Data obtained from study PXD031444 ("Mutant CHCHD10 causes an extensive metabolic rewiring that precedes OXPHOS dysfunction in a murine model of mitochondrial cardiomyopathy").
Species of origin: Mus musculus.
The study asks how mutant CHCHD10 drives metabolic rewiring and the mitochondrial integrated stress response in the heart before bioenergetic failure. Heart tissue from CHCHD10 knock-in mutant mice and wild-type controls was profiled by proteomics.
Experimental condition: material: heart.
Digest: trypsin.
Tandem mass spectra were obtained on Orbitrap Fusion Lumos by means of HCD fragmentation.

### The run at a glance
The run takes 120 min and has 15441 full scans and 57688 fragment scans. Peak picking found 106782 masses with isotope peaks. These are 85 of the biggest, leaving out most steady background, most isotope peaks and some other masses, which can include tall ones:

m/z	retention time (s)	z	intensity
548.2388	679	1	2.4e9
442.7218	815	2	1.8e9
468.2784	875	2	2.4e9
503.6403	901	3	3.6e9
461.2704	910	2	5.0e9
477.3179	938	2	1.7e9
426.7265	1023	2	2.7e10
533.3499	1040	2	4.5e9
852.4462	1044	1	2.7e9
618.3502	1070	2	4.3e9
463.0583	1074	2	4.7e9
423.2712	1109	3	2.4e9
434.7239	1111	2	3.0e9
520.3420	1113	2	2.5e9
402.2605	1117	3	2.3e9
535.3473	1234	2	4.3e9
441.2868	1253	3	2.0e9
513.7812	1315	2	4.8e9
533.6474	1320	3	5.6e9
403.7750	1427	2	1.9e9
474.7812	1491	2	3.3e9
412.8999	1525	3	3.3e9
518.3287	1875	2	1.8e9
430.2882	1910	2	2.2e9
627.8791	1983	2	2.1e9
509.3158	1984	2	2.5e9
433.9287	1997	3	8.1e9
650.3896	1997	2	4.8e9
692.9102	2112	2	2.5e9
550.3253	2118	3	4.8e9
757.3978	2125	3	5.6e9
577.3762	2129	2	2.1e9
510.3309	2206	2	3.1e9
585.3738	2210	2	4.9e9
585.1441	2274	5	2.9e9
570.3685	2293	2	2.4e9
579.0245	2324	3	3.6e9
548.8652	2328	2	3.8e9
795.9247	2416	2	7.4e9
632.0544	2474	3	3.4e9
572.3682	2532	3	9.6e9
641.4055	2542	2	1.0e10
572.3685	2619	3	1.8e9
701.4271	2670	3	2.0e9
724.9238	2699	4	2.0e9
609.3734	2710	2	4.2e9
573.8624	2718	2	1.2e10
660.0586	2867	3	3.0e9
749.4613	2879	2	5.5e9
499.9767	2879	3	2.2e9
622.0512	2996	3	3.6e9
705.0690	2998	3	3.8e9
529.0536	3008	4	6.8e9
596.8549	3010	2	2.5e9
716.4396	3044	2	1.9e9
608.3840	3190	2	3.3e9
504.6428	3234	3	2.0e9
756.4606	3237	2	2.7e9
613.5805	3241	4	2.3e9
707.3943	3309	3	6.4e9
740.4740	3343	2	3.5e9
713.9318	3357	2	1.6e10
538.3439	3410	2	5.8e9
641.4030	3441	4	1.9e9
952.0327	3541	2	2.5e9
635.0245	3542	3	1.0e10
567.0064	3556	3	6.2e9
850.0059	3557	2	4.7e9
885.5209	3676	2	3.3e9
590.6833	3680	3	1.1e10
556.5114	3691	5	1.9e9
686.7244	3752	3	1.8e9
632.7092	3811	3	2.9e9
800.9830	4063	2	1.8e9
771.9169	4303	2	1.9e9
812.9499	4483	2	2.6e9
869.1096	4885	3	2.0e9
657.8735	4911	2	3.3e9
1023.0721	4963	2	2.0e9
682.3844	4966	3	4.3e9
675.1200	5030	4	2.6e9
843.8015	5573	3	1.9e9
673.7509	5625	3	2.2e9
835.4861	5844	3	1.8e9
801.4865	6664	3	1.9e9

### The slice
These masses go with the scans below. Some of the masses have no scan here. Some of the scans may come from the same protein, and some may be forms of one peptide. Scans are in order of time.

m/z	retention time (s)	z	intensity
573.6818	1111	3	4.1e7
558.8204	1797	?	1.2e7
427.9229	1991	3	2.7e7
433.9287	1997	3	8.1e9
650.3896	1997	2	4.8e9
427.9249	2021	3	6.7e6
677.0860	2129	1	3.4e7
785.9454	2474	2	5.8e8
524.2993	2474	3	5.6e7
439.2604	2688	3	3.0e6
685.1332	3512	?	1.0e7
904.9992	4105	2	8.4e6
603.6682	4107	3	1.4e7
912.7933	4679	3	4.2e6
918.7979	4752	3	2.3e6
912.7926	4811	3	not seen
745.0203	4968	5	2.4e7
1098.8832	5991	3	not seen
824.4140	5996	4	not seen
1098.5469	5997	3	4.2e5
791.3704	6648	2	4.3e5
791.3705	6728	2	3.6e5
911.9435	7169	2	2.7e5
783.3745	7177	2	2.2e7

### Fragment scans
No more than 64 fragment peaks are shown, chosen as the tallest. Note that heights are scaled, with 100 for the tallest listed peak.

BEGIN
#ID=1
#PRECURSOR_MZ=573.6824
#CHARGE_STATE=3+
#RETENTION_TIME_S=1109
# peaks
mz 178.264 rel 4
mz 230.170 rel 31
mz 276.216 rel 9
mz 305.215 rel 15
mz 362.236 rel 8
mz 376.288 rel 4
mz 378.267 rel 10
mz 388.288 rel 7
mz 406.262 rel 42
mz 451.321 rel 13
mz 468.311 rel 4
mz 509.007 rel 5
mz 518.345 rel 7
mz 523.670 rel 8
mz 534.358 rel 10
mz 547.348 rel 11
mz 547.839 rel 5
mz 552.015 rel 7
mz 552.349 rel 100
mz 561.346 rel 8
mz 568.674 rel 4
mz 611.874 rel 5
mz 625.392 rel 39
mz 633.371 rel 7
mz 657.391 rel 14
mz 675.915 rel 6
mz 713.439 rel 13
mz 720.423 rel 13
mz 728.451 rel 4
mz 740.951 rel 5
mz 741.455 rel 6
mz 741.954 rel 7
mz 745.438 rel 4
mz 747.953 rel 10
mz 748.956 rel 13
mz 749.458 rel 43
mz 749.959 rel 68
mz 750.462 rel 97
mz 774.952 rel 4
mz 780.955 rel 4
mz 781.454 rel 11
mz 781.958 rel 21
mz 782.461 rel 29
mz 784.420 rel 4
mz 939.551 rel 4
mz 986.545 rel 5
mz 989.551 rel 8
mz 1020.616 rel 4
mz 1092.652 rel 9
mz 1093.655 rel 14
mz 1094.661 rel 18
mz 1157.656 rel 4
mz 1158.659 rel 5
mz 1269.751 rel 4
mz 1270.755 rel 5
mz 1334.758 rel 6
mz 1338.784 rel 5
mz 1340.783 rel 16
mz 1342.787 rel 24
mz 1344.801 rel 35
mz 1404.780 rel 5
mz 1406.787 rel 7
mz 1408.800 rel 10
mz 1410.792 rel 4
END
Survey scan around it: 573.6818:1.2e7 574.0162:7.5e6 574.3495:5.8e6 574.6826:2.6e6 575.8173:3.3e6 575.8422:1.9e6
Peak identities: 305.22 cleaved tag; 378.27 a1; 406.26 b1; 451.32 y1; 468.31 b3^2; 534.36 y2-CH4SO; 552.35 parent-CH4SO^3; 561.35 b5^2; 625.39 y6-CH4SO^2; 657.39 y6^2; 720.42 y4-CH4SO; 784.42 y4
Peptide call: [TMTpro]-TPK[TMTpro]GEM[Oxidation]K[TMTpro] - 0.95
From: Myosin light chain 3 (Myl3, P09542)

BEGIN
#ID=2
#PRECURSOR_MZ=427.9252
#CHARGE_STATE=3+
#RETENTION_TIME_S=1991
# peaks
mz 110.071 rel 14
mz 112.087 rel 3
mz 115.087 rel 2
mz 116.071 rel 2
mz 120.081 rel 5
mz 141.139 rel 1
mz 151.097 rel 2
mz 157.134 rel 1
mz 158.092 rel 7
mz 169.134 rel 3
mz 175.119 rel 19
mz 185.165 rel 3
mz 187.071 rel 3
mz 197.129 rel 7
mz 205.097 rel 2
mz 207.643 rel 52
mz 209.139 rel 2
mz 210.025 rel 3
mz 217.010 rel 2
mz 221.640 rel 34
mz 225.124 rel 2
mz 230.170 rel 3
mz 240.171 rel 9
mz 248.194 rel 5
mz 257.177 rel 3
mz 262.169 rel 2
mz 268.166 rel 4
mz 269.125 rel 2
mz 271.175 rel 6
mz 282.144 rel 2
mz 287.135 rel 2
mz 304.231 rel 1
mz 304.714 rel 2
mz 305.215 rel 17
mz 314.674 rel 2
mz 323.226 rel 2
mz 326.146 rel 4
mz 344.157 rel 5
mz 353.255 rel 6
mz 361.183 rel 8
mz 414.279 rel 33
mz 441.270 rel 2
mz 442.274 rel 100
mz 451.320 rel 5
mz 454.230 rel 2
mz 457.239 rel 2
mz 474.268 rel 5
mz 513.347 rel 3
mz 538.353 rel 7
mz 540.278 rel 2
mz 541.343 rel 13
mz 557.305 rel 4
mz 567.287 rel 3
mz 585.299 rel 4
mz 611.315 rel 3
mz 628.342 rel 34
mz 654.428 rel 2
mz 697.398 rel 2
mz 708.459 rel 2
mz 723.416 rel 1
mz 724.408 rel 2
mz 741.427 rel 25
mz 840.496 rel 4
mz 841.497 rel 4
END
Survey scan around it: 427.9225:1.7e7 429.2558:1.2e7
Peak identities: 110.07 immonium H; 112.09 immonium R-NH3; 158.09 y1-NH3; 169.13 internal-T[Dehydrated]L-CO; 175.12 y1; 187.07 internal-GE; 197.13 internal-T[Dehydrated]L; 221.64 b1^2; 262.17 b2-H2O^2; 268.17 internal-LAT[Dehydrated]; 271.18 b2^2; 287.14 y2-NH3; 305.22 cleaved tag; 314.67 y6^2; 344.16 y3-NH3; 361.18 y3; 414.28 a1; 442.27 b1; 457.24 y4-NH3; 474.27 y4; 513.35 a2; 540.28 y5-NH3; 541.34 b2; 557.31 y5; 611.32 y6-NH3; 628.34 y6; 654.43 b3; 723.42 y7-H2O; 741.43 y7; 840.50 y8
Peptide call: [TMTpro]-HVLAT[Dehydrated]LGER - 0.90
From: Myosin light chain 3 (Myl3, P09542)

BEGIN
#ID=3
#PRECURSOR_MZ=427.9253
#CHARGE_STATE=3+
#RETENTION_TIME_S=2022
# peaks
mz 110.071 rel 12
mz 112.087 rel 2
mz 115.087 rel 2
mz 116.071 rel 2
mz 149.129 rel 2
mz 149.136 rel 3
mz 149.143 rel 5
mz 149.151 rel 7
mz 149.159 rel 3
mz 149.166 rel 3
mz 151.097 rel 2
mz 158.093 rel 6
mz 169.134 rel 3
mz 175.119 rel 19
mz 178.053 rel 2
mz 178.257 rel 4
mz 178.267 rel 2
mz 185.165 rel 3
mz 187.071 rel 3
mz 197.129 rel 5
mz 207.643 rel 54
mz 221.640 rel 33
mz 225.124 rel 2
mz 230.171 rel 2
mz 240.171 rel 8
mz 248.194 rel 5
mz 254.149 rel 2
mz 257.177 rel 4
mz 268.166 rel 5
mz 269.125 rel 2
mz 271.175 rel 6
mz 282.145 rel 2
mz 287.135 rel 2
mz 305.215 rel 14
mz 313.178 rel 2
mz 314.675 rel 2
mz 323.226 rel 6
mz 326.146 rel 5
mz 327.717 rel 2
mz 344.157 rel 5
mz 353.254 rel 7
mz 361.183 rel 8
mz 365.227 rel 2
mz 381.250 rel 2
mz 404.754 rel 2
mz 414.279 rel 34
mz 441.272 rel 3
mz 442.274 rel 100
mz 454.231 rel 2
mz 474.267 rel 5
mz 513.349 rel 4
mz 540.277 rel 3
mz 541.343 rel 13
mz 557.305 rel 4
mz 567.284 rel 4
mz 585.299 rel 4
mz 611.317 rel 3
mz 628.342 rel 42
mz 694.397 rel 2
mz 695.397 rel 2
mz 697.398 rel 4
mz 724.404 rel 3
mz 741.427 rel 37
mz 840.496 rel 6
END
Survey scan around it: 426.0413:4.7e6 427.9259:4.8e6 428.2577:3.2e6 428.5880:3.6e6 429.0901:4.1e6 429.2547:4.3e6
Same precursor as scan 2. The peaks in common include that scan's y1, y3, y4, y5, y6, y6^2, y7 and y8.
Peak identities: 110.07 immonium H; 112.09 immonium R-NH3; 158.09 y1-NH3; 169.13 internal-T[Dehydrated]L-CO; 175.12 y1; 187.07 internal-GE; 197.13 internal-T[Dehydrated]L; 221.64 b1^2; 254.15 internal-T[Dehydrated]LG; 268.17 internal-LAT[Dehydrated]; 271.18 b2^2; 287.14 y2-NH3; 305.22 cleaved tag; 314.68 y6^2; 327.72 b3^2; 344.16 y3-NH3; 361.18 y3; 381.25 internal-LAT[Dehydrated]L; 404.75 b5^2; 414.28 a1; 442.27 b1; 474.27 y4; 513.35 a2; 540.28 y5-NH3; 541.34 b2; 557.31 y5; 611.32 y6-NH3; 628.34 y6; 724.40 y7-NH3; 741.43 y7; 840.50 y8
Peptide call: [TMTpro]-HVLAT[Dehydrated]LGER - 0.90
From: Myosin light chain 3 (Myl3, P09542)

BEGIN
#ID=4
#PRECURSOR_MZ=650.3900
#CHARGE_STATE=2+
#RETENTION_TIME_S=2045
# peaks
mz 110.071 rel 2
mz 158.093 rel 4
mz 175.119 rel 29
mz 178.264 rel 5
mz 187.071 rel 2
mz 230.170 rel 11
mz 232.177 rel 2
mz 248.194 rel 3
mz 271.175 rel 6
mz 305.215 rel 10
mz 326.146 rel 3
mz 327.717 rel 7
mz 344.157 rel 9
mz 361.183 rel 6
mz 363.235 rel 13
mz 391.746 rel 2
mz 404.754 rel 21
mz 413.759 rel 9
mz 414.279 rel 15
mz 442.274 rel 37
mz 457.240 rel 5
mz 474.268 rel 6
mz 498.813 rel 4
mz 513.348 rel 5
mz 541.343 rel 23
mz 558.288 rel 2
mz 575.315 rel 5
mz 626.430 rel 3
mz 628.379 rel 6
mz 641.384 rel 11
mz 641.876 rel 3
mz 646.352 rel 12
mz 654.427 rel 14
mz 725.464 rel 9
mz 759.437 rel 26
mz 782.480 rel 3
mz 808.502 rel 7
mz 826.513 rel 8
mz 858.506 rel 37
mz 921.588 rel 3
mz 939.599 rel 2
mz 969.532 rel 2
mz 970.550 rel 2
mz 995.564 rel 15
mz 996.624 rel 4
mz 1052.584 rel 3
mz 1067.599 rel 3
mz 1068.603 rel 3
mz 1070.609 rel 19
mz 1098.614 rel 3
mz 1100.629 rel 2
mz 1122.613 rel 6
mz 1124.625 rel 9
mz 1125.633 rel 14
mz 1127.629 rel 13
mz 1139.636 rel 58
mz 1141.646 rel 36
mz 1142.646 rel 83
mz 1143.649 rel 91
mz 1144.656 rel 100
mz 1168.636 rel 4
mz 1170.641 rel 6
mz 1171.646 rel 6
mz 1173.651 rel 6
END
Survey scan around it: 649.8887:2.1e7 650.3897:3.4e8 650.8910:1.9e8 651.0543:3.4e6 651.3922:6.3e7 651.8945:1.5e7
Against scan 3, this peptide measures about 18.01 Da heavier. The peaks in common include that scan's b1, b2, y1, y3 and y4. Shifted by that mass, divided by the ion's charge: that scan's b5^2 to 413.76, y5 to 575.32, y6 to 646.35, y7 to 759.44, y8 to 858.51.
Peak identities: 110.07 immonium H; 158.09 y1-NH3; 175.12 y1; 305.22 cleaved tag; 344.16 y3-NH3; 361.18 y3; 363.24 b4^2; 404.75 b5-H2O^2; 413.76 b5^2; 414.28 a1; 442.27 b1; 457.24 y4-NH3; 474.27 y4; 498.81 b7^2; 513.35 a2; 541.34 b2; 558.29 y5-NH3; 575.32 y5; 626.43 a3; 641.38 parent-H2O^2; 641.88 parent-NH3^2; 646.35 y6; 654.43 b3; 725.46 b4; 759.44 y7; 808.50 b5-H2O; 826.51 b5; 858.51 y8; 921.59 b6-H2O; 939.60 b6; 996.62 b7
Peptide call: [TMTpro]-HVLATLGER - 0.99
From: Myosin light chain 3 (Myl3, P09542)

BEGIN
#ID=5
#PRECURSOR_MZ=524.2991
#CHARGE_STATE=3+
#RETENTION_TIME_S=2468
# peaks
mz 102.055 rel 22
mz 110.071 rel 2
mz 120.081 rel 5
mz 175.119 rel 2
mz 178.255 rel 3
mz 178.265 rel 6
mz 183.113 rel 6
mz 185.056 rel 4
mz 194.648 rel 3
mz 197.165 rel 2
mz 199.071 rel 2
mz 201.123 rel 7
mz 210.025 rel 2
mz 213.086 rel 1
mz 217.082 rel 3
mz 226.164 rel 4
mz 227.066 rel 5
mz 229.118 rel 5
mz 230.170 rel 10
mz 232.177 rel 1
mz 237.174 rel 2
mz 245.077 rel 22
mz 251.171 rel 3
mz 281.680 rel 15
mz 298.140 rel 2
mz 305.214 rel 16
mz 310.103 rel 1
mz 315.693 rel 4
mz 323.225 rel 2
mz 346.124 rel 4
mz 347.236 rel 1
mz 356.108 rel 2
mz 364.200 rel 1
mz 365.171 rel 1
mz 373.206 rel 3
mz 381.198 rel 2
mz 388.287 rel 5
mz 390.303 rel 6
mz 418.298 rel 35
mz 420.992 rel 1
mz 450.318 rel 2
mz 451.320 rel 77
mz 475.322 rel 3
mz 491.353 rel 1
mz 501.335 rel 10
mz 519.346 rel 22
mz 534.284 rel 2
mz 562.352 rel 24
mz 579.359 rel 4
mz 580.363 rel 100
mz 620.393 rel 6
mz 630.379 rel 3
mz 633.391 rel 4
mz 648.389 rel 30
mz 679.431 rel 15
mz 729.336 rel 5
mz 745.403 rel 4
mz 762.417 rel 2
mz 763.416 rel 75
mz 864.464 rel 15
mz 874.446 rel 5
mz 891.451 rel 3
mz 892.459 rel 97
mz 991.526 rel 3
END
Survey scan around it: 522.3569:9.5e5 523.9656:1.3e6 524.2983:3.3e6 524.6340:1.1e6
Peak identities: 102.06 immonium E; 201.12 internal-EV-CO; 217.08 internal-ED-CO; 226.16 y1^2; 227.07 internal-ED-H2O; 229.12 internal-EV; 245.08 internal-ED; 281.68 y2-H2O^2; 305.21 cleaved tag; 346.12 internal-TED; 390.30 a1; 418.30 b1; 451.32 y1; 491.35 a2; 501.34 b2-H2O; 519.35 b2; 562.35 y2-H2O; 580.36 y2; 620.39 a3; 630.38 b3-H2O; 648.39 b3; 679.43 y3; 745.40 b4-H2O; 763.42 b4; 864.46 a5; 874.45 b5-H2O; 892.46 b5; 991.53 b6
Peptide call: [TMTpro]-LTEDEVEK[TMTpro] - 0.99
From: Myosin light chain 3 (Myl3, P09542)

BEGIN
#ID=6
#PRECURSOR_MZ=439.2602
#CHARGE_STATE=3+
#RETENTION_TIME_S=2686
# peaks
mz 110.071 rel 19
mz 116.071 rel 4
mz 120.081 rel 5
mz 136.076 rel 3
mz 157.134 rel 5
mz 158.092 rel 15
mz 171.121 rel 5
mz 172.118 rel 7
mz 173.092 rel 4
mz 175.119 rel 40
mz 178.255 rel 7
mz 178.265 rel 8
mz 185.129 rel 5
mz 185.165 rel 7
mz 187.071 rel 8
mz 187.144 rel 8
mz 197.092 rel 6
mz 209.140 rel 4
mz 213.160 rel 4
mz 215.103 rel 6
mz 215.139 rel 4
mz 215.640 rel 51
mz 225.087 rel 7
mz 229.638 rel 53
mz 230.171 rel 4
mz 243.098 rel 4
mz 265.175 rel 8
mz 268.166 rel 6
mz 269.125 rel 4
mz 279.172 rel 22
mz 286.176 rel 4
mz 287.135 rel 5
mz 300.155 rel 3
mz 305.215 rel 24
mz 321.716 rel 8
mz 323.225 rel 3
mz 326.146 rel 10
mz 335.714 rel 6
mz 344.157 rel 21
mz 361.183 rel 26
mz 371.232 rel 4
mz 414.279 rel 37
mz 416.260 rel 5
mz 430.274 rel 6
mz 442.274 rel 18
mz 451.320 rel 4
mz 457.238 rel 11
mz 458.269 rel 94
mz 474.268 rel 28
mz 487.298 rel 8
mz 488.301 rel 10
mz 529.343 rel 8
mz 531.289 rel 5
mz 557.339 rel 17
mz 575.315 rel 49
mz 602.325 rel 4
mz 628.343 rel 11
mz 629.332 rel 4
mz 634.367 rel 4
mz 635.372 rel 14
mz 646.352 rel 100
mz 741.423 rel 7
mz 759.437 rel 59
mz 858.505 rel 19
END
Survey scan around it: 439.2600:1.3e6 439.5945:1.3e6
Relative to scan 4, this peptide measures about 15.99 Da heavier. Shared peaks include that scan's y1, y3, y4, y5, y6, y7 and y8. Shifted by that mass, divided by the ion's charge: scan 4's b1 to 458.27, b2 to 557.34, b4^2 to 371.23.
Peak identities: 110.07 immonium H; 157.13 internal-LA-CO; 158.09 y1-NH3; 173.09 internal-AT; 175.12 y1; 185.13 internal-LA; 185.17 internal-VL-CO; 187.07 internal-GE; 187.14 internal-TL-CO; 213.16 internal-VL; 215.14 internal-TL; 229.64 b1^2; 268.17 internal-LAT-H2O; 279.17 b2^2; 286.18 internal-LAT; 287.14 y2-NH3; 300.16 internal-LGE; 305.22 cleaved tag; 335.71 b3^2; 344.16 y3-NH3; 361.18 y3; 371.23 b4^2; 430.27 a1; 457.24 y4-NH3; 458.27 b1; 474.27 y4; 529.34 a2; 557.34 b2; 575.32 y5; 628.34 y6-H2O; 629.33 y6-NH3; 646.35 y6; 741.42 y7-H2O; 759.44 y7; 858.51 y8
Peptide call: [TMTpro]-H[Oxidation]VLATLGER - 0.90
From: Myosin light chain 3 (Myl3, P09542)

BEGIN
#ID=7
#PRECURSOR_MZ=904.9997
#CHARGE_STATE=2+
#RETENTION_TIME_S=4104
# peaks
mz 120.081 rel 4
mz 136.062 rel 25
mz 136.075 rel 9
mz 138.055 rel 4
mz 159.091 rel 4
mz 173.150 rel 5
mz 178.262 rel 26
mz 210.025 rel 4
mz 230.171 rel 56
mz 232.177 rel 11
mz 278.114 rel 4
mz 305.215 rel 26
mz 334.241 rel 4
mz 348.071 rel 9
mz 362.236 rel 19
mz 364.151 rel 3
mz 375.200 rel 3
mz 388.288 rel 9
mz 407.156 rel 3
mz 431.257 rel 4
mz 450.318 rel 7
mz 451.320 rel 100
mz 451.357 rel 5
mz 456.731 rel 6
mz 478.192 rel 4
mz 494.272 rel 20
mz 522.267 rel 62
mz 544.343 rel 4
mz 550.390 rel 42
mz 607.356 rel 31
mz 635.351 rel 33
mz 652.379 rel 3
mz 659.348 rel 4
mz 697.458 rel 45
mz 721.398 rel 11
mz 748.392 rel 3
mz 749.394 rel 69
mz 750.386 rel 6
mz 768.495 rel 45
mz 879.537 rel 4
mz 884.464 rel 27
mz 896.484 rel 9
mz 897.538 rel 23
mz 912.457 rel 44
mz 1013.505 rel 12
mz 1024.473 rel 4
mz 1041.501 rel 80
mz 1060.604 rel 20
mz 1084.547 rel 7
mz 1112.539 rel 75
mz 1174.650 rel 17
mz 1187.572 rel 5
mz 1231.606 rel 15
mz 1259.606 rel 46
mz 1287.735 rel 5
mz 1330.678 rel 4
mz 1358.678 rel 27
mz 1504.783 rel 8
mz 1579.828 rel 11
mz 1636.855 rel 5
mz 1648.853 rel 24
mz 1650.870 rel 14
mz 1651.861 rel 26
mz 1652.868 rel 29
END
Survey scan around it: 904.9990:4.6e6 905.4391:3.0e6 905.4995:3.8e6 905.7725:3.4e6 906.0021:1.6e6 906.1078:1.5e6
Peak identities: 120.08 immonium F; 136.08 immonium Y; 278.11 internal-NY; 305.22 cleaved tag; 334.24 a1; 362.24 b1; 364.15 internal-YEA; 407.16 internal-NYE; 451.32 y1; 478.19 internal-NYEA; 494.27 a2; 522.27 b2; 550.39 y2; 607.36 a3; 635.35 b3; 697.46 y3; 721.40 a4; 749.39 b4; 768.50 y4; 884.46 a5; 896.48 parent-NH3^2; 897.54 y5; 912.46 b5; 1013.51 a6; 1024.47 b6-NH3; 1041.50 b6; 1060.60 y6; 1084.55 a7; 1112.54 b7; 1174.65 y7; 1231.61 a8; 1259.61 b8; 1287.74 y8; 1330.68 a9; 1358.68 b9
Peptide call: [TMTpro]-GC[Carbamidomethyl]INYEAFVK[TMTpro] - 0.99
From: Myosin light chain 3 (Myl3, P09542) (or a close relative)

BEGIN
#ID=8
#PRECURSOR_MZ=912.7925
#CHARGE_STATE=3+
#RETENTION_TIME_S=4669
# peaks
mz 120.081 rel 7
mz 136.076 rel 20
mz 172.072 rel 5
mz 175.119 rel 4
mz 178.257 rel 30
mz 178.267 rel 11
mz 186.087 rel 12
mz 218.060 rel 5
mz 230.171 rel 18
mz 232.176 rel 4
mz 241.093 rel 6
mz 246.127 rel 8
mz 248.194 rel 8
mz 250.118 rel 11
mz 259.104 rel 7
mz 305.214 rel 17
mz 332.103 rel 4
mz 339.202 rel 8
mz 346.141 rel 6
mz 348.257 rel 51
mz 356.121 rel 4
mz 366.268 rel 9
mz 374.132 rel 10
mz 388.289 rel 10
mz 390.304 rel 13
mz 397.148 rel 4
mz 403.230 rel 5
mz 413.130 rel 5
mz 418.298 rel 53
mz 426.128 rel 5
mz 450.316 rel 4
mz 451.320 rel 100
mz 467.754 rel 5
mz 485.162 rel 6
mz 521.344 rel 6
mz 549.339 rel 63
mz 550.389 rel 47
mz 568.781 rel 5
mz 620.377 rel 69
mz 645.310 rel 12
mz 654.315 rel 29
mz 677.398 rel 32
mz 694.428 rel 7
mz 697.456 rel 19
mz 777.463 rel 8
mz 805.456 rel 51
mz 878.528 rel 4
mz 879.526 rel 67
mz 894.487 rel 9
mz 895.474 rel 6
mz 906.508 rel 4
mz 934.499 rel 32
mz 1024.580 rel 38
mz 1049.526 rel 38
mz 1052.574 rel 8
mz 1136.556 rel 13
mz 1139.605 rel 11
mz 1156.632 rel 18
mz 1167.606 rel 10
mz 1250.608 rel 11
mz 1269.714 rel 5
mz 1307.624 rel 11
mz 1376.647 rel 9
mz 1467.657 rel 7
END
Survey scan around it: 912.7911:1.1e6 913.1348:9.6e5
Relative to scan 7, the neutral mass is about 927.37 Da heavier. The peaks in common include that scan's y1, y2 and y3.
Peak identities: 120.08 immonium F; 136.08 immonium Y; 172.07 internal-NG; 186.09 internal-GQ; 218.06 internal-GC[Carbamidomethyl]; 241.09 internal-SNG-H2O; 259.10 internal-SNG; 305.21 cleaved tag; 332.10 internal-NGC[Carbamidomethyl]; 346.14 internal-YE[Dehydrated]A; 374.13 internal-DSNG; 390.30 a1; 418.30 b1; 451.32 y1; 521.34 a2; 549.34 b2; 550.39 y2; 620.38 b3; 677.40 b4; 697.46 y3; 777.46 a5; 805.46 b5; 879.53 y5; 906.51 a6; 934.50 b6; 1024.58 y6-H2O; 1049.53 b7; 1136.56 b8; 1139.61 y7-NH3; 1156.63 y7; 1250.61 b9; 1269.71 y8; 1307.62 b10; 1467.66 b11
Peptide call: [TMTpro]-LMAGQEDSNGC[Carbamidomethyl]INYE[Dehydrated]AFVK[TMTpro] - 0.85
From: Myosin light chain 3 (Myl3, P09542)

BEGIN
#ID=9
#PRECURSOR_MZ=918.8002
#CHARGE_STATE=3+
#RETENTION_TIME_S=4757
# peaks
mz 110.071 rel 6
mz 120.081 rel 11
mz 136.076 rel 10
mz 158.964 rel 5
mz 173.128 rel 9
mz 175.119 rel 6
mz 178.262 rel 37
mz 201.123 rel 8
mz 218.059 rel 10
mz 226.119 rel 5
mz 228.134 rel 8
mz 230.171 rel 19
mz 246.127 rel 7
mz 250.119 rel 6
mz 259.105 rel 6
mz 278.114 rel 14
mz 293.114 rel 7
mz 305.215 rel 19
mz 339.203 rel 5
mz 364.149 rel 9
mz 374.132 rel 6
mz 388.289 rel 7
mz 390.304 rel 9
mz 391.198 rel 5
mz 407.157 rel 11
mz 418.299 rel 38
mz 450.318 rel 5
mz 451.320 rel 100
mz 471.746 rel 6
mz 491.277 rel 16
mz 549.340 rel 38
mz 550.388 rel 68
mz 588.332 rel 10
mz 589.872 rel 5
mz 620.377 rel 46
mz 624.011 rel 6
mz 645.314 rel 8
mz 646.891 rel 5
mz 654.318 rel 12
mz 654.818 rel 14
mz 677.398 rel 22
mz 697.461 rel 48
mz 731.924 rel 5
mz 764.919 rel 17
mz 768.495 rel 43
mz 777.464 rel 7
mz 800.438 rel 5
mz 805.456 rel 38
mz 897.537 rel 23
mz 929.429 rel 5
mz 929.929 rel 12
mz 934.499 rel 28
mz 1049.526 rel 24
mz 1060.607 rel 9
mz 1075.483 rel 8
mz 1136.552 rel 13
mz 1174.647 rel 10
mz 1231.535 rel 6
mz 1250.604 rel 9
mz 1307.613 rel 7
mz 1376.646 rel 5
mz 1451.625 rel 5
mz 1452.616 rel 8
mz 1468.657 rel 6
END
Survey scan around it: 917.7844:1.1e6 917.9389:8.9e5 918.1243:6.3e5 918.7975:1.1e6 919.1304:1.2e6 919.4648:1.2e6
Compared with scan 8, this peptide measures about 18.02 Da heavier. Recurring here: scan 8's b6, b7, b8, b9, b10, y1, y2 and y3. Moved by the same mass: that scan's y5 to 897.54, y7 to 1174.65.
Peak identities: 120.08 immonium F; 136.08 immonium Y; 218.06 internal-GC[Carbamidomethyl]; 228.13 internal-IN; 250.12 internal-NY-CO; 259.11 internal-SNG; 278.11 internal-NY; 293.11 internal-YE; 305.22 cleaved tag; 364.15 internal-YEA; 374.13 internal-DSNG; 390.30 a1; 391.20 internal-INY; 407.16 internal-NYE; 418.30 b1; 451.32 y1; 549.34 b2; 550.39 y2; 620.38 b3; 677.40 b4; 697.46 y3; 768.50 y4; 777.46 a5; 805.46 b5; 897.54 y5; 934.50 b6; 1049.53 b7; 1060.61 y6; 1136.55 b8; 1174.65 y7; 1250.60 b9; 1307.61 b10
Peptide call: [TMTpro]-LMAGQEDSNGC[Carbamidomethyl]INYEAFVK[TMTpro] - 0.99
From: Myosin light chain 3 (Myl3, P09542)

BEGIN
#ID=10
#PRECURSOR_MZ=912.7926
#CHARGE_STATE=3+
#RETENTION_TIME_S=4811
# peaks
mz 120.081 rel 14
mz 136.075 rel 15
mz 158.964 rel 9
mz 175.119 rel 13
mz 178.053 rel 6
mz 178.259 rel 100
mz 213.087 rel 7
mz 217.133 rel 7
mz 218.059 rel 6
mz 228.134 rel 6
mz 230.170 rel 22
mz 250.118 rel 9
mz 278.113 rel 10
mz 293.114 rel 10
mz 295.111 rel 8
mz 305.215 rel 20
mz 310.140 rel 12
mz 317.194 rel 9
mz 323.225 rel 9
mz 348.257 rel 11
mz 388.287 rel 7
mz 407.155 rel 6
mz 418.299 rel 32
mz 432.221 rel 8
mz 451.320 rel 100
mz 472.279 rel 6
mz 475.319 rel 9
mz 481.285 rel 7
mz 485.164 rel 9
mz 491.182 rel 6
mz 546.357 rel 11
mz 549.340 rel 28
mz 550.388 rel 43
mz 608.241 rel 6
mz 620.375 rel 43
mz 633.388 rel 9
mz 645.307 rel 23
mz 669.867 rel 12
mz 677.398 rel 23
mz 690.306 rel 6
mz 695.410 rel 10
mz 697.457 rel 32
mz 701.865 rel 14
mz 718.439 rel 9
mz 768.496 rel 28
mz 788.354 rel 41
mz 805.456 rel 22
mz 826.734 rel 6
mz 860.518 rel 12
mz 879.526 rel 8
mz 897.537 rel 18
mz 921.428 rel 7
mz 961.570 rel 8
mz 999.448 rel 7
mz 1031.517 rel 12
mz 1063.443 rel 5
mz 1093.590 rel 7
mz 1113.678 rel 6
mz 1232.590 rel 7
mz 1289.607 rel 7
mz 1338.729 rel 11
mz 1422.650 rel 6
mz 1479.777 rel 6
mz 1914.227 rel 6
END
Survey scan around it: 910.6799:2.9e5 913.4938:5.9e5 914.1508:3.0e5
The same precursor as scan 8, but 2 min later. A modification may sit on another residue here, which would move the fragments between the two sites. The peaks in common include that scan's b1, b2, b3, b4, b5, y1, y2 and y3.
Peak identities: 120.08 immonium F; 136.08 immonium Y; 218.06 internal-GC[Carbamidomethyl]; 228.13 internal-IN; 250.12 internal-NY-CO; 278.11 internal-NY; 293.11 internal-YE; 305.22 cleaved tag; 407.16 internal-NYE; 418.30 b1; 451.32 y1; 549.34 b2; 550.39 y2; 620.38 b3; 677.40 b4; 697.46 y3; 768.50 y4; 805.46 b5; 879.53 y5-H2O; 897.54 y5; 1031.52 b7; 1232.59 b9; 1289.61 b10
Peptide call: [TMTpro]-LMAGQED[Dehydrated]SNGC[Carbamidomethyl]INYEAFVK[TMTpro] - 0.55; [TMTpro]-LMAGQE[Dehydrated]DSNGC[Carbamidomethyl]INYEAFVK[TMTpro] - 0.30
These differ only in where the modification sits.
From: Myosin light chain 3 (Myl3, P09542)

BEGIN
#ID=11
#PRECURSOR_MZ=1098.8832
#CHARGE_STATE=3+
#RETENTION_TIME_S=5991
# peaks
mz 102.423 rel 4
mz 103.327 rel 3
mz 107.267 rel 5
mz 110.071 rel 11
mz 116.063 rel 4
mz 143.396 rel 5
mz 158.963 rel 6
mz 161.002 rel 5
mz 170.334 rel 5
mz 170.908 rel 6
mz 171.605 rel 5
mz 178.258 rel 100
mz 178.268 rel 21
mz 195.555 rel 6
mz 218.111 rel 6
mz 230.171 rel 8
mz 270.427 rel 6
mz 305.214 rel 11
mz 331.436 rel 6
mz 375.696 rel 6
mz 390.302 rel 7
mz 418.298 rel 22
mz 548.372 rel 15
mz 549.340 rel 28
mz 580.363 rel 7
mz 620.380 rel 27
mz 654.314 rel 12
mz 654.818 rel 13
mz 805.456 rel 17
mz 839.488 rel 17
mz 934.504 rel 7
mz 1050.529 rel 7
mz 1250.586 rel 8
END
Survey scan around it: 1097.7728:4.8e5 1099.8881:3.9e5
Peak identities: 110.07 immonium H; 305.21 cleaved tag; 390.30 a1; 418.30 b1; 549.34 b2; 620.38 b3; 805.46 b5; 934.50 b6; 1250.59 b9
Peptide call: [TMTpro]-LMAGQEDSNGC[Carbamidomethyl]INYEAFVK[TMTpro]HIMAS picked at isotope +1 - 0.85
From: Myosin light chain 3 (Myl3, P09542)

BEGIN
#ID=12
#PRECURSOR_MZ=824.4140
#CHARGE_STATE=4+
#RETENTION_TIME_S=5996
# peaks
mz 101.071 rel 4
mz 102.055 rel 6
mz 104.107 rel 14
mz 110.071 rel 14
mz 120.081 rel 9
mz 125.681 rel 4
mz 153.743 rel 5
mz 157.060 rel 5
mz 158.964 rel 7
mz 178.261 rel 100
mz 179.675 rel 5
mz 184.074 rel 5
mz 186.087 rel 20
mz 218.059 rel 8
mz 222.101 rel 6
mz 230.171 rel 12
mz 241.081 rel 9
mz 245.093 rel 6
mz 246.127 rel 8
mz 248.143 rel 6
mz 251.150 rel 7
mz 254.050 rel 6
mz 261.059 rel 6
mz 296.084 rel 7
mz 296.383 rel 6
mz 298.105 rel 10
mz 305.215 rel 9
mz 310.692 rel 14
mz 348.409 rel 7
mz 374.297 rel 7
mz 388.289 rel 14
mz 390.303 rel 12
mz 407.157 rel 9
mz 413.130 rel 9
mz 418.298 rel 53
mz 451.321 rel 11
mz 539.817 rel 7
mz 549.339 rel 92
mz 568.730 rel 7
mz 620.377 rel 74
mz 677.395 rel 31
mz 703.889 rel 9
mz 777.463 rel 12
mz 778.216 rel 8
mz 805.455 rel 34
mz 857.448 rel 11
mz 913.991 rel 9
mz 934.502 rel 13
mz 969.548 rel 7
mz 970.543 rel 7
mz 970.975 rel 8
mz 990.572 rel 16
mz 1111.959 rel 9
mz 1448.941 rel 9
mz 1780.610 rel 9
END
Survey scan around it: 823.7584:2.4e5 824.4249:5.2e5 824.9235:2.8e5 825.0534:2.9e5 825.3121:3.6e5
Peak identities: 101.07 immonium Q; 102.06 immonium E; 110.07 immonium H; 120.08 immonium F; 186.09 internal-GQ; 218.06 internal-GC[Carbamidomethyl]; 251.15 internal-HI; 305.22 cleaved tag; 390.30 a1; 407.16 internal-NYE; 418.30 b1; 549.34 b2; 620.38 b3; 677.40 b4; 777.46 a5; 805.46 b5; 857.45 y12^2; 913.99 y13^2; 934.50 b6; 990.57 y6
Peptide call: [TMTpro]-LMAGQEDSNGC[Carbamidomethyl]INYEAFVK[TMTpro]HIMAS picked at isotope +1 - 0.80; [TMTpro]-LMAGQEDSN[Deamidated]GC[Carbamidomethyl]INYEAFVK[TMTpro]HIMAS - 0.10
The extra dalton could be deamidation or an isotope peak.
From: Myosin light chain 3 (Myl3, P09542)

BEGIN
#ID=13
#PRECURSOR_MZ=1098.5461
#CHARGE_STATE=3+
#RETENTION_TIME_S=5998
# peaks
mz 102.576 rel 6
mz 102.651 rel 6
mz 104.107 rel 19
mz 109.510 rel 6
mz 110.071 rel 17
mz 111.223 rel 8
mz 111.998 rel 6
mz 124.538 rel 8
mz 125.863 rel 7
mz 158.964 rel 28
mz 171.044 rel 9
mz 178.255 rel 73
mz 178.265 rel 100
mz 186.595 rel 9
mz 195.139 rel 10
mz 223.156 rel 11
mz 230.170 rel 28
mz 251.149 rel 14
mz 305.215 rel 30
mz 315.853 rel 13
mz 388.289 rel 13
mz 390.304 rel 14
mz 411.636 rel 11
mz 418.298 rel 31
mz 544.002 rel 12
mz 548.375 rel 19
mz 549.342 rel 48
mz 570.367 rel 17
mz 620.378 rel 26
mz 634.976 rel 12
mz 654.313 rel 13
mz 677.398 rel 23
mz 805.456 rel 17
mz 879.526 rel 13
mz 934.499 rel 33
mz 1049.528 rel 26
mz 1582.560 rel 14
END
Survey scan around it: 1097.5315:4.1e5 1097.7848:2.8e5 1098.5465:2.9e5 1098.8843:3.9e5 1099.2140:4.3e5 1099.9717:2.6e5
Compared with scan 9, this peptide measures about 539.24 Da heavier. Shared peaks include scan 9's b1, b2, b3, b4, b5, b6 and b7.
Peak identities: 110.07 immonium H; 305.22 cleaved tag; 390.30 a1; 418.30 b1; 549.34 b2; 620.38 b3; 677.40 b4; 805.46 b5; 934.50 b6; 1049.53 b7
Peptide call: [TMTpro]-LMAGQEDSNGC[Carbamidomethyl]INYEAFVK[TMTpro]HIMAS - 0.90
From: Myosin light chain 3 (Myl3, P09542)

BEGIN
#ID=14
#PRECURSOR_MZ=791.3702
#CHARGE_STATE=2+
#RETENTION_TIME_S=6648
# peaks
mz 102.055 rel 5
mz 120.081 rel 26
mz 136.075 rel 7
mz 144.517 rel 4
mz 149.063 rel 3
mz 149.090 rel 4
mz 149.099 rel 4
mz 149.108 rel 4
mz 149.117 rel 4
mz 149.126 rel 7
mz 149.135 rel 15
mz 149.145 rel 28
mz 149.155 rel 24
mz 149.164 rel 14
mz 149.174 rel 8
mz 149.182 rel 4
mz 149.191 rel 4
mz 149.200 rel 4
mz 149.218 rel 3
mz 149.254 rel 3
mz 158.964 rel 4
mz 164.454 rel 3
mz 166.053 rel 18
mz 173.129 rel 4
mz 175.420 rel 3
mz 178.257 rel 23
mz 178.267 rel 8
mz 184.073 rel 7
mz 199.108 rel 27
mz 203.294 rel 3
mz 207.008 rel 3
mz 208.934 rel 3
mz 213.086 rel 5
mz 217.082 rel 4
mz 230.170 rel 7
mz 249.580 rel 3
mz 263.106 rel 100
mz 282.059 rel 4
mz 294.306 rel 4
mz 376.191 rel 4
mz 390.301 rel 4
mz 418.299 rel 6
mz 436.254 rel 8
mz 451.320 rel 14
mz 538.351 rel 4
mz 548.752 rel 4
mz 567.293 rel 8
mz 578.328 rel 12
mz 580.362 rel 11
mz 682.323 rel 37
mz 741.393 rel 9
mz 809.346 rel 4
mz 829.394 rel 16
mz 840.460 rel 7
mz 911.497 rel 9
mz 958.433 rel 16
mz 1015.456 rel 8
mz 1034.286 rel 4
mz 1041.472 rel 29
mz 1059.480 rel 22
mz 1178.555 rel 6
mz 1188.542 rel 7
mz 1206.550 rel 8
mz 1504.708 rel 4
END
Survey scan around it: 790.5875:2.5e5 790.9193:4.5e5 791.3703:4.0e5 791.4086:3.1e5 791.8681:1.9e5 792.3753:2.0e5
Peak identities: 102.06 immonium E; 120.08 immonium F; 166.05 y1; 199.11 y2-CH4SO; 263.11 y2; 376.19 y3; 436.25 b1; 567.29 b2; 682.32 b3; 829.39 b4; 958.43 b5; 1041.47 b6-H2O; 1059.48 b6; 1178.56 a7; 1188.54 b7-H2O; 1206.55 b7
Peptide call: [TMTpro]-MMDFETFLPM[Oxidation] - 0.98
From: Myosin light chain 3 (Myl3, P09542)

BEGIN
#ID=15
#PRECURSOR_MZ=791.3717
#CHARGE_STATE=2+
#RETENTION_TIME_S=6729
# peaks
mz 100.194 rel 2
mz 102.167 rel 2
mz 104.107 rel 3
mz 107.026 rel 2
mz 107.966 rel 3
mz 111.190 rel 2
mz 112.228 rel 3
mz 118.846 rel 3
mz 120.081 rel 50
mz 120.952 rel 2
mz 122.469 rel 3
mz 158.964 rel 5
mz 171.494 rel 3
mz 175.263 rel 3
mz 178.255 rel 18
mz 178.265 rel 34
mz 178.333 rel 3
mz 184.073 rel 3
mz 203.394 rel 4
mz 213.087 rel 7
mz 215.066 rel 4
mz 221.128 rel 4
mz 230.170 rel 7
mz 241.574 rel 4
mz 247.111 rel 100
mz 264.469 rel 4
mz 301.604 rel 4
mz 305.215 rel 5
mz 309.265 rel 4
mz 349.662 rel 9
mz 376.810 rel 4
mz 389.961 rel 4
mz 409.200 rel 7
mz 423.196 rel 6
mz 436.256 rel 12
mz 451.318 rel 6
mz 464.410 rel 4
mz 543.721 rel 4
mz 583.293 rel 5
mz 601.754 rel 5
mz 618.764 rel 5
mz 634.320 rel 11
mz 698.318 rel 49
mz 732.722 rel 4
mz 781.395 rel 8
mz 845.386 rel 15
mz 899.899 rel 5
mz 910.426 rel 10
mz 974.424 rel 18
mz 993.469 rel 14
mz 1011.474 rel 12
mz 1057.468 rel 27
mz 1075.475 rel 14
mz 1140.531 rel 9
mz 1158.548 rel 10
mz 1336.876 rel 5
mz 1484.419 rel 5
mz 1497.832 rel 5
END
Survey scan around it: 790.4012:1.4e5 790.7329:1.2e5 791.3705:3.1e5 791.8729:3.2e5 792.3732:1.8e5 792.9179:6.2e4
Peak identities: 120.08 immonium F; 247.11 y2; 305.22 cleaved tag; 436.26 b1; 583.29 b2; 634.32 b3-CH4SO; 698.32 b3; 845.39 b4; 910.43 b5-CH4SO; 974.42 b5; 1011.47 b6-CH4SO; 1057.47 b6-H2O; 1075.48 b6; 1158.55 b7-CH4SO
Peptide call: [TMTpro]-MM[Oxidation]DFETFLPM - 0.95
From: Myosin light chain 3 (Myl3, P09542)

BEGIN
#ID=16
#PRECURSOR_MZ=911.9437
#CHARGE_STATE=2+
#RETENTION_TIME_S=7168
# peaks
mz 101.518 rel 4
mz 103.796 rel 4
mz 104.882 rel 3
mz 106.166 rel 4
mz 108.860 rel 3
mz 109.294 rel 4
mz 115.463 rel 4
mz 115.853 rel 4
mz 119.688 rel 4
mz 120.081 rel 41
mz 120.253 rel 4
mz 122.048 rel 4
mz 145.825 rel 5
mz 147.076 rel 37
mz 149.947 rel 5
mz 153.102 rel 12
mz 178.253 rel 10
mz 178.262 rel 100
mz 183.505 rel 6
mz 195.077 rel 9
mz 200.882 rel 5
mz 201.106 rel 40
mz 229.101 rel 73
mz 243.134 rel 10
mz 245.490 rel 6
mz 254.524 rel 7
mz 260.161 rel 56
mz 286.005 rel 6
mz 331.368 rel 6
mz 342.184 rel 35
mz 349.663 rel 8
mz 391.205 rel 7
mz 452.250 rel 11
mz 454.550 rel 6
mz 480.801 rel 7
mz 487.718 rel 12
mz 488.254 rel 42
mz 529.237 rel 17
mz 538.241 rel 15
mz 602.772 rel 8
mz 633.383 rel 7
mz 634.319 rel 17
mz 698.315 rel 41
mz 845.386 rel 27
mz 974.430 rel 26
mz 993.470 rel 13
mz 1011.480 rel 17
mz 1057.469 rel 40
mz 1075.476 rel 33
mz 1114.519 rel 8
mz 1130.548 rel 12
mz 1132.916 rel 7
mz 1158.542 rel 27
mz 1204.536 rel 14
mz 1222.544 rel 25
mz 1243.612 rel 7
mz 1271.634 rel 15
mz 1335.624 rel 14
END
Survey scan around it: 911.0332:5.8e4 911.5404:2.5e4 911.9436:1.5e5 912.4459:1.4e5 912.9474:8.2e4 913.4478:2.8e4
Against scan 15, the neutral mass is about 241.14 Da heavier. Shared peaks include that scan's b3, b4, b5 and b6. Shifted by that mass: scan 15's y2 to 488.25 (y4 here).
Peak identities: 120.08 immonium F; 147.08 y1; 201.11 internal-PM-CO; 229.10 internal-PM; 243.13 y2-NH3; 260.16 y2; 342.18 internal-LPM; 391.21 y3; 452.25 b1; 488.25 y4; 634.32 b3-CH4SO; 698.32 b3; 845.39 b4; 974.43 b5; 1011.48 b6-CH4SO; 1057.47 b6-H2O; 1075.48 b6; 1158.54 b7-CH4SO; 1204.54 b7-H2O; 1222.54 b7; 1271.63 b8-CH4SO; 1335.62 b8
Peptide call: [TMTpro]-M[Oxidation]MDFETFLPMLQ - 0.95
From: Myosin light chain 3 (Myl3, P09542)

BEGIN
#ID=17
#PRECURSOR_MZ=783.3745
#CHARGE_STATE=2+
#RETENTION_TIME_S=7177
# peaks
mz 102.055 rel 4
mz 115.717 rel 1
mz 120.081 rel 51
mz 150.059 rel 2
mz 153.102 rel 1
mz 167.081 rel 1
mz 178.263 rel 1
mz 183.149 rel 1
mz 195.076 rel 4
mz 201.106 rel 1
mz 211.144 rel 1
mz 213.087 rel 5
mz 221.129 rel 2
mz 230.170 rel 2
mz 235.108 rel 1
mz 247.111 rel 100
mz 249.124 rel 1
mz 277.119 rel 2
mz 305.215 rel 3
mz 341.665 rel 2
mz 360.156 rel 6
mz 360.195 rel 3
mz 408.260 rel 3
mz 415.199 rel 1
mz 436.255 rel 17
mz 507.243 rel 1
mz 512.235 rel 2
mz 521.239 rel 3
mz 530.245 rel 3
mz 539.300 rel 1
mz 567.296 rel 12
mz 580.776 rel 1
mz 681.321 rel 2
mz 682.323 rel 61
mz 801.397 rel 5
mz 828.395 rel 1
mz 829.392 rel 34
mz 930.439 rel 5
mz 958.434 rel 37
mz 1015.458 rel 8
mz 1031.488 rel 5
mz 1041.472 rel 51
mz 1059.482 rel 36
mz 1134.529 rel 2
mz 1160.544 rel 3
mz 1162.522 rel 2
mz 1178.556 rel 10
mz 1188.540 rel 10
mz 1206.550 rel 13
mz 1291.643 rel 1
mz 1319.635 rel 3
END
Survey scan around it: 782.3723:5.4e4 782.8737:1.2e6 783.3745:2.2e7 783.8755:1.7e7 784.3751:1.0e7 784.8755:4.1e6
Against scan 14, the neutral mass is about 15.99 Da lighter. Recurring here: that scan's b1, b2, b3, b4, b5, b6 and b7. Shifted by that mass: scan 14's y1 to 150.06, y2 to 247.11, y3 to 360.20.
Peak identities: 102.06 immonium E; 120.08 immonium F; 150.06 y1; 183.15 internal-LP-CO; 211.14 internal-LP; 221.13 internal-TF-CO; 247.11 y2; 249.12 internal-TF; 277.12 internal-FE; 305.22 cleaved tag; 360.20 y3; 408.26 a1; 436.26 b1; 539.30 a2; 567.30 b2; 682.32 b3; 801.40 a4; 829.39 b4; 930.44 a5; 958.43 b5; 1031.49 a6; 1041.47 b6-H2O; 1059.48 b6; 1178.56 a7; 1188.54 b7-H2O; 1206.55 b7; 1291.64 a8; 1319.64 b8
Peptide call: [TMTpro]-MMDFETFLPM - 0.99
From: Myosin light chain 3 (Myl3, P09542)

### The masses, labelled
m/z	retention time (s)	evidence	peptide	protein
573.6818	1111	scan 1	[TMTpro]-TPK[TMTpro]GEM[Oxidation]K[TMTpro]	Myl3
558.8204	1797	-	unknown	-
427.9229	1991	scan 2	[TMTpro]-HVLAT[Dehydrated]LGER	Myl3
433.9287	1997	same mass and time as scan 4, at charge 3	[TMTpro]-HVLATLGER	Myl3
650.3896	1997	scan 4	[TMTpro]-HVLATLGER	Myl3
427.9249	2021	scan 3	[TMTpro]-HVLAT[Dehydrated]LGER	Myl3
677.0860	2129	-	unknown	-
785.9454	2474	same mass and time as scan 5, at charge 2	[TMTpro]-LTEDEVEK[TMTpro]	Myl3
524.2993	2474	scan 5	[TMTpro]-LTEDEVEK[TMTpro]	Myl3
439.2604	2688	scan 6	[TMTpro]-H[Oxidation]VLATLGER	Myl3
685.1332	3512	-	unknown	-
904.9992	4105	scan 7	[TMTpro]-GC[Carbamidomethyl]INYEAFVK[TMTpro]	Myl3 (or a close relative)
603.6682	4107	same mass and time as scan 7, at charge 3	[TMTpro]-GC[Carbamidomethyl]INYEAFVK[TMTpro]	Myl3 (or a close relative)
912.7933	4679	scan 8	[TMTpro]-LMAGQEDSNGC[Carbamidomethyl]INYE[Dehydrated]AFVK[TMTpro]	Myl3
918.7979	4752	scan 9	[TMTpro]-LMAGQEDSNGC[Carbamidomethyl]INYEAFVK[TMTpro]	Myl3
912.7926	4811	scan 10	[TMTpro]-LMAGQED[Dehydrated]SNGC[Carbamidomethyl]INYEAFVK[TMTpro] (site uncertain)	Myl3
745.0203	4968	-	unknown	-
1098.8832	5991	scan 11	[TMTpro]-LMAGQEDSNGC[Carbamidomethyl]INYEAFVK[TMTpro]HIMAS picked at isotope +1	Myl3
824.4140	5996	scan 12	[TMTpro]-LMAGQEDSNGC[Carbamidomethyl]INYEAFVK[TMTpro]HIMAS picked at isotope +1 (uncertain)	Myl3
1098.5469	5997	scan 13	[TMTpro]-LMAGQEDSNGC[Carbamidomethyl]INYEAFVK[TMTpro]HIMAS	Myl3
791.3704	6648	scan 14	[TMTpro]-MMDFETFLPM[Oxidation]	Myl3
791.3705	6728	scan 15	[TMTpro]-MM[Oxidation]DFETFLPM	Myl3
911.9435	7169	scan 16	[TMTpro]-M[Oxidation]MDFETFLPMLQ	Myl3
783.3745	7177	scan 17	[TMTpro]-MMDFETFLPM	Myl3

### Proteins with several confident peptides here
- Scans 1, 2, 3, 4, 5, 6, 7, 8, 9, 10, 11, 12, 13, 14, 15, 16 and 17: 8 peptides of Myosin light chain 3 (Myl3, P09542). These scans cover residues 73-79, 117-128 and 164-204 of its 204 residues. 1 of the peptides could also come from a close relative.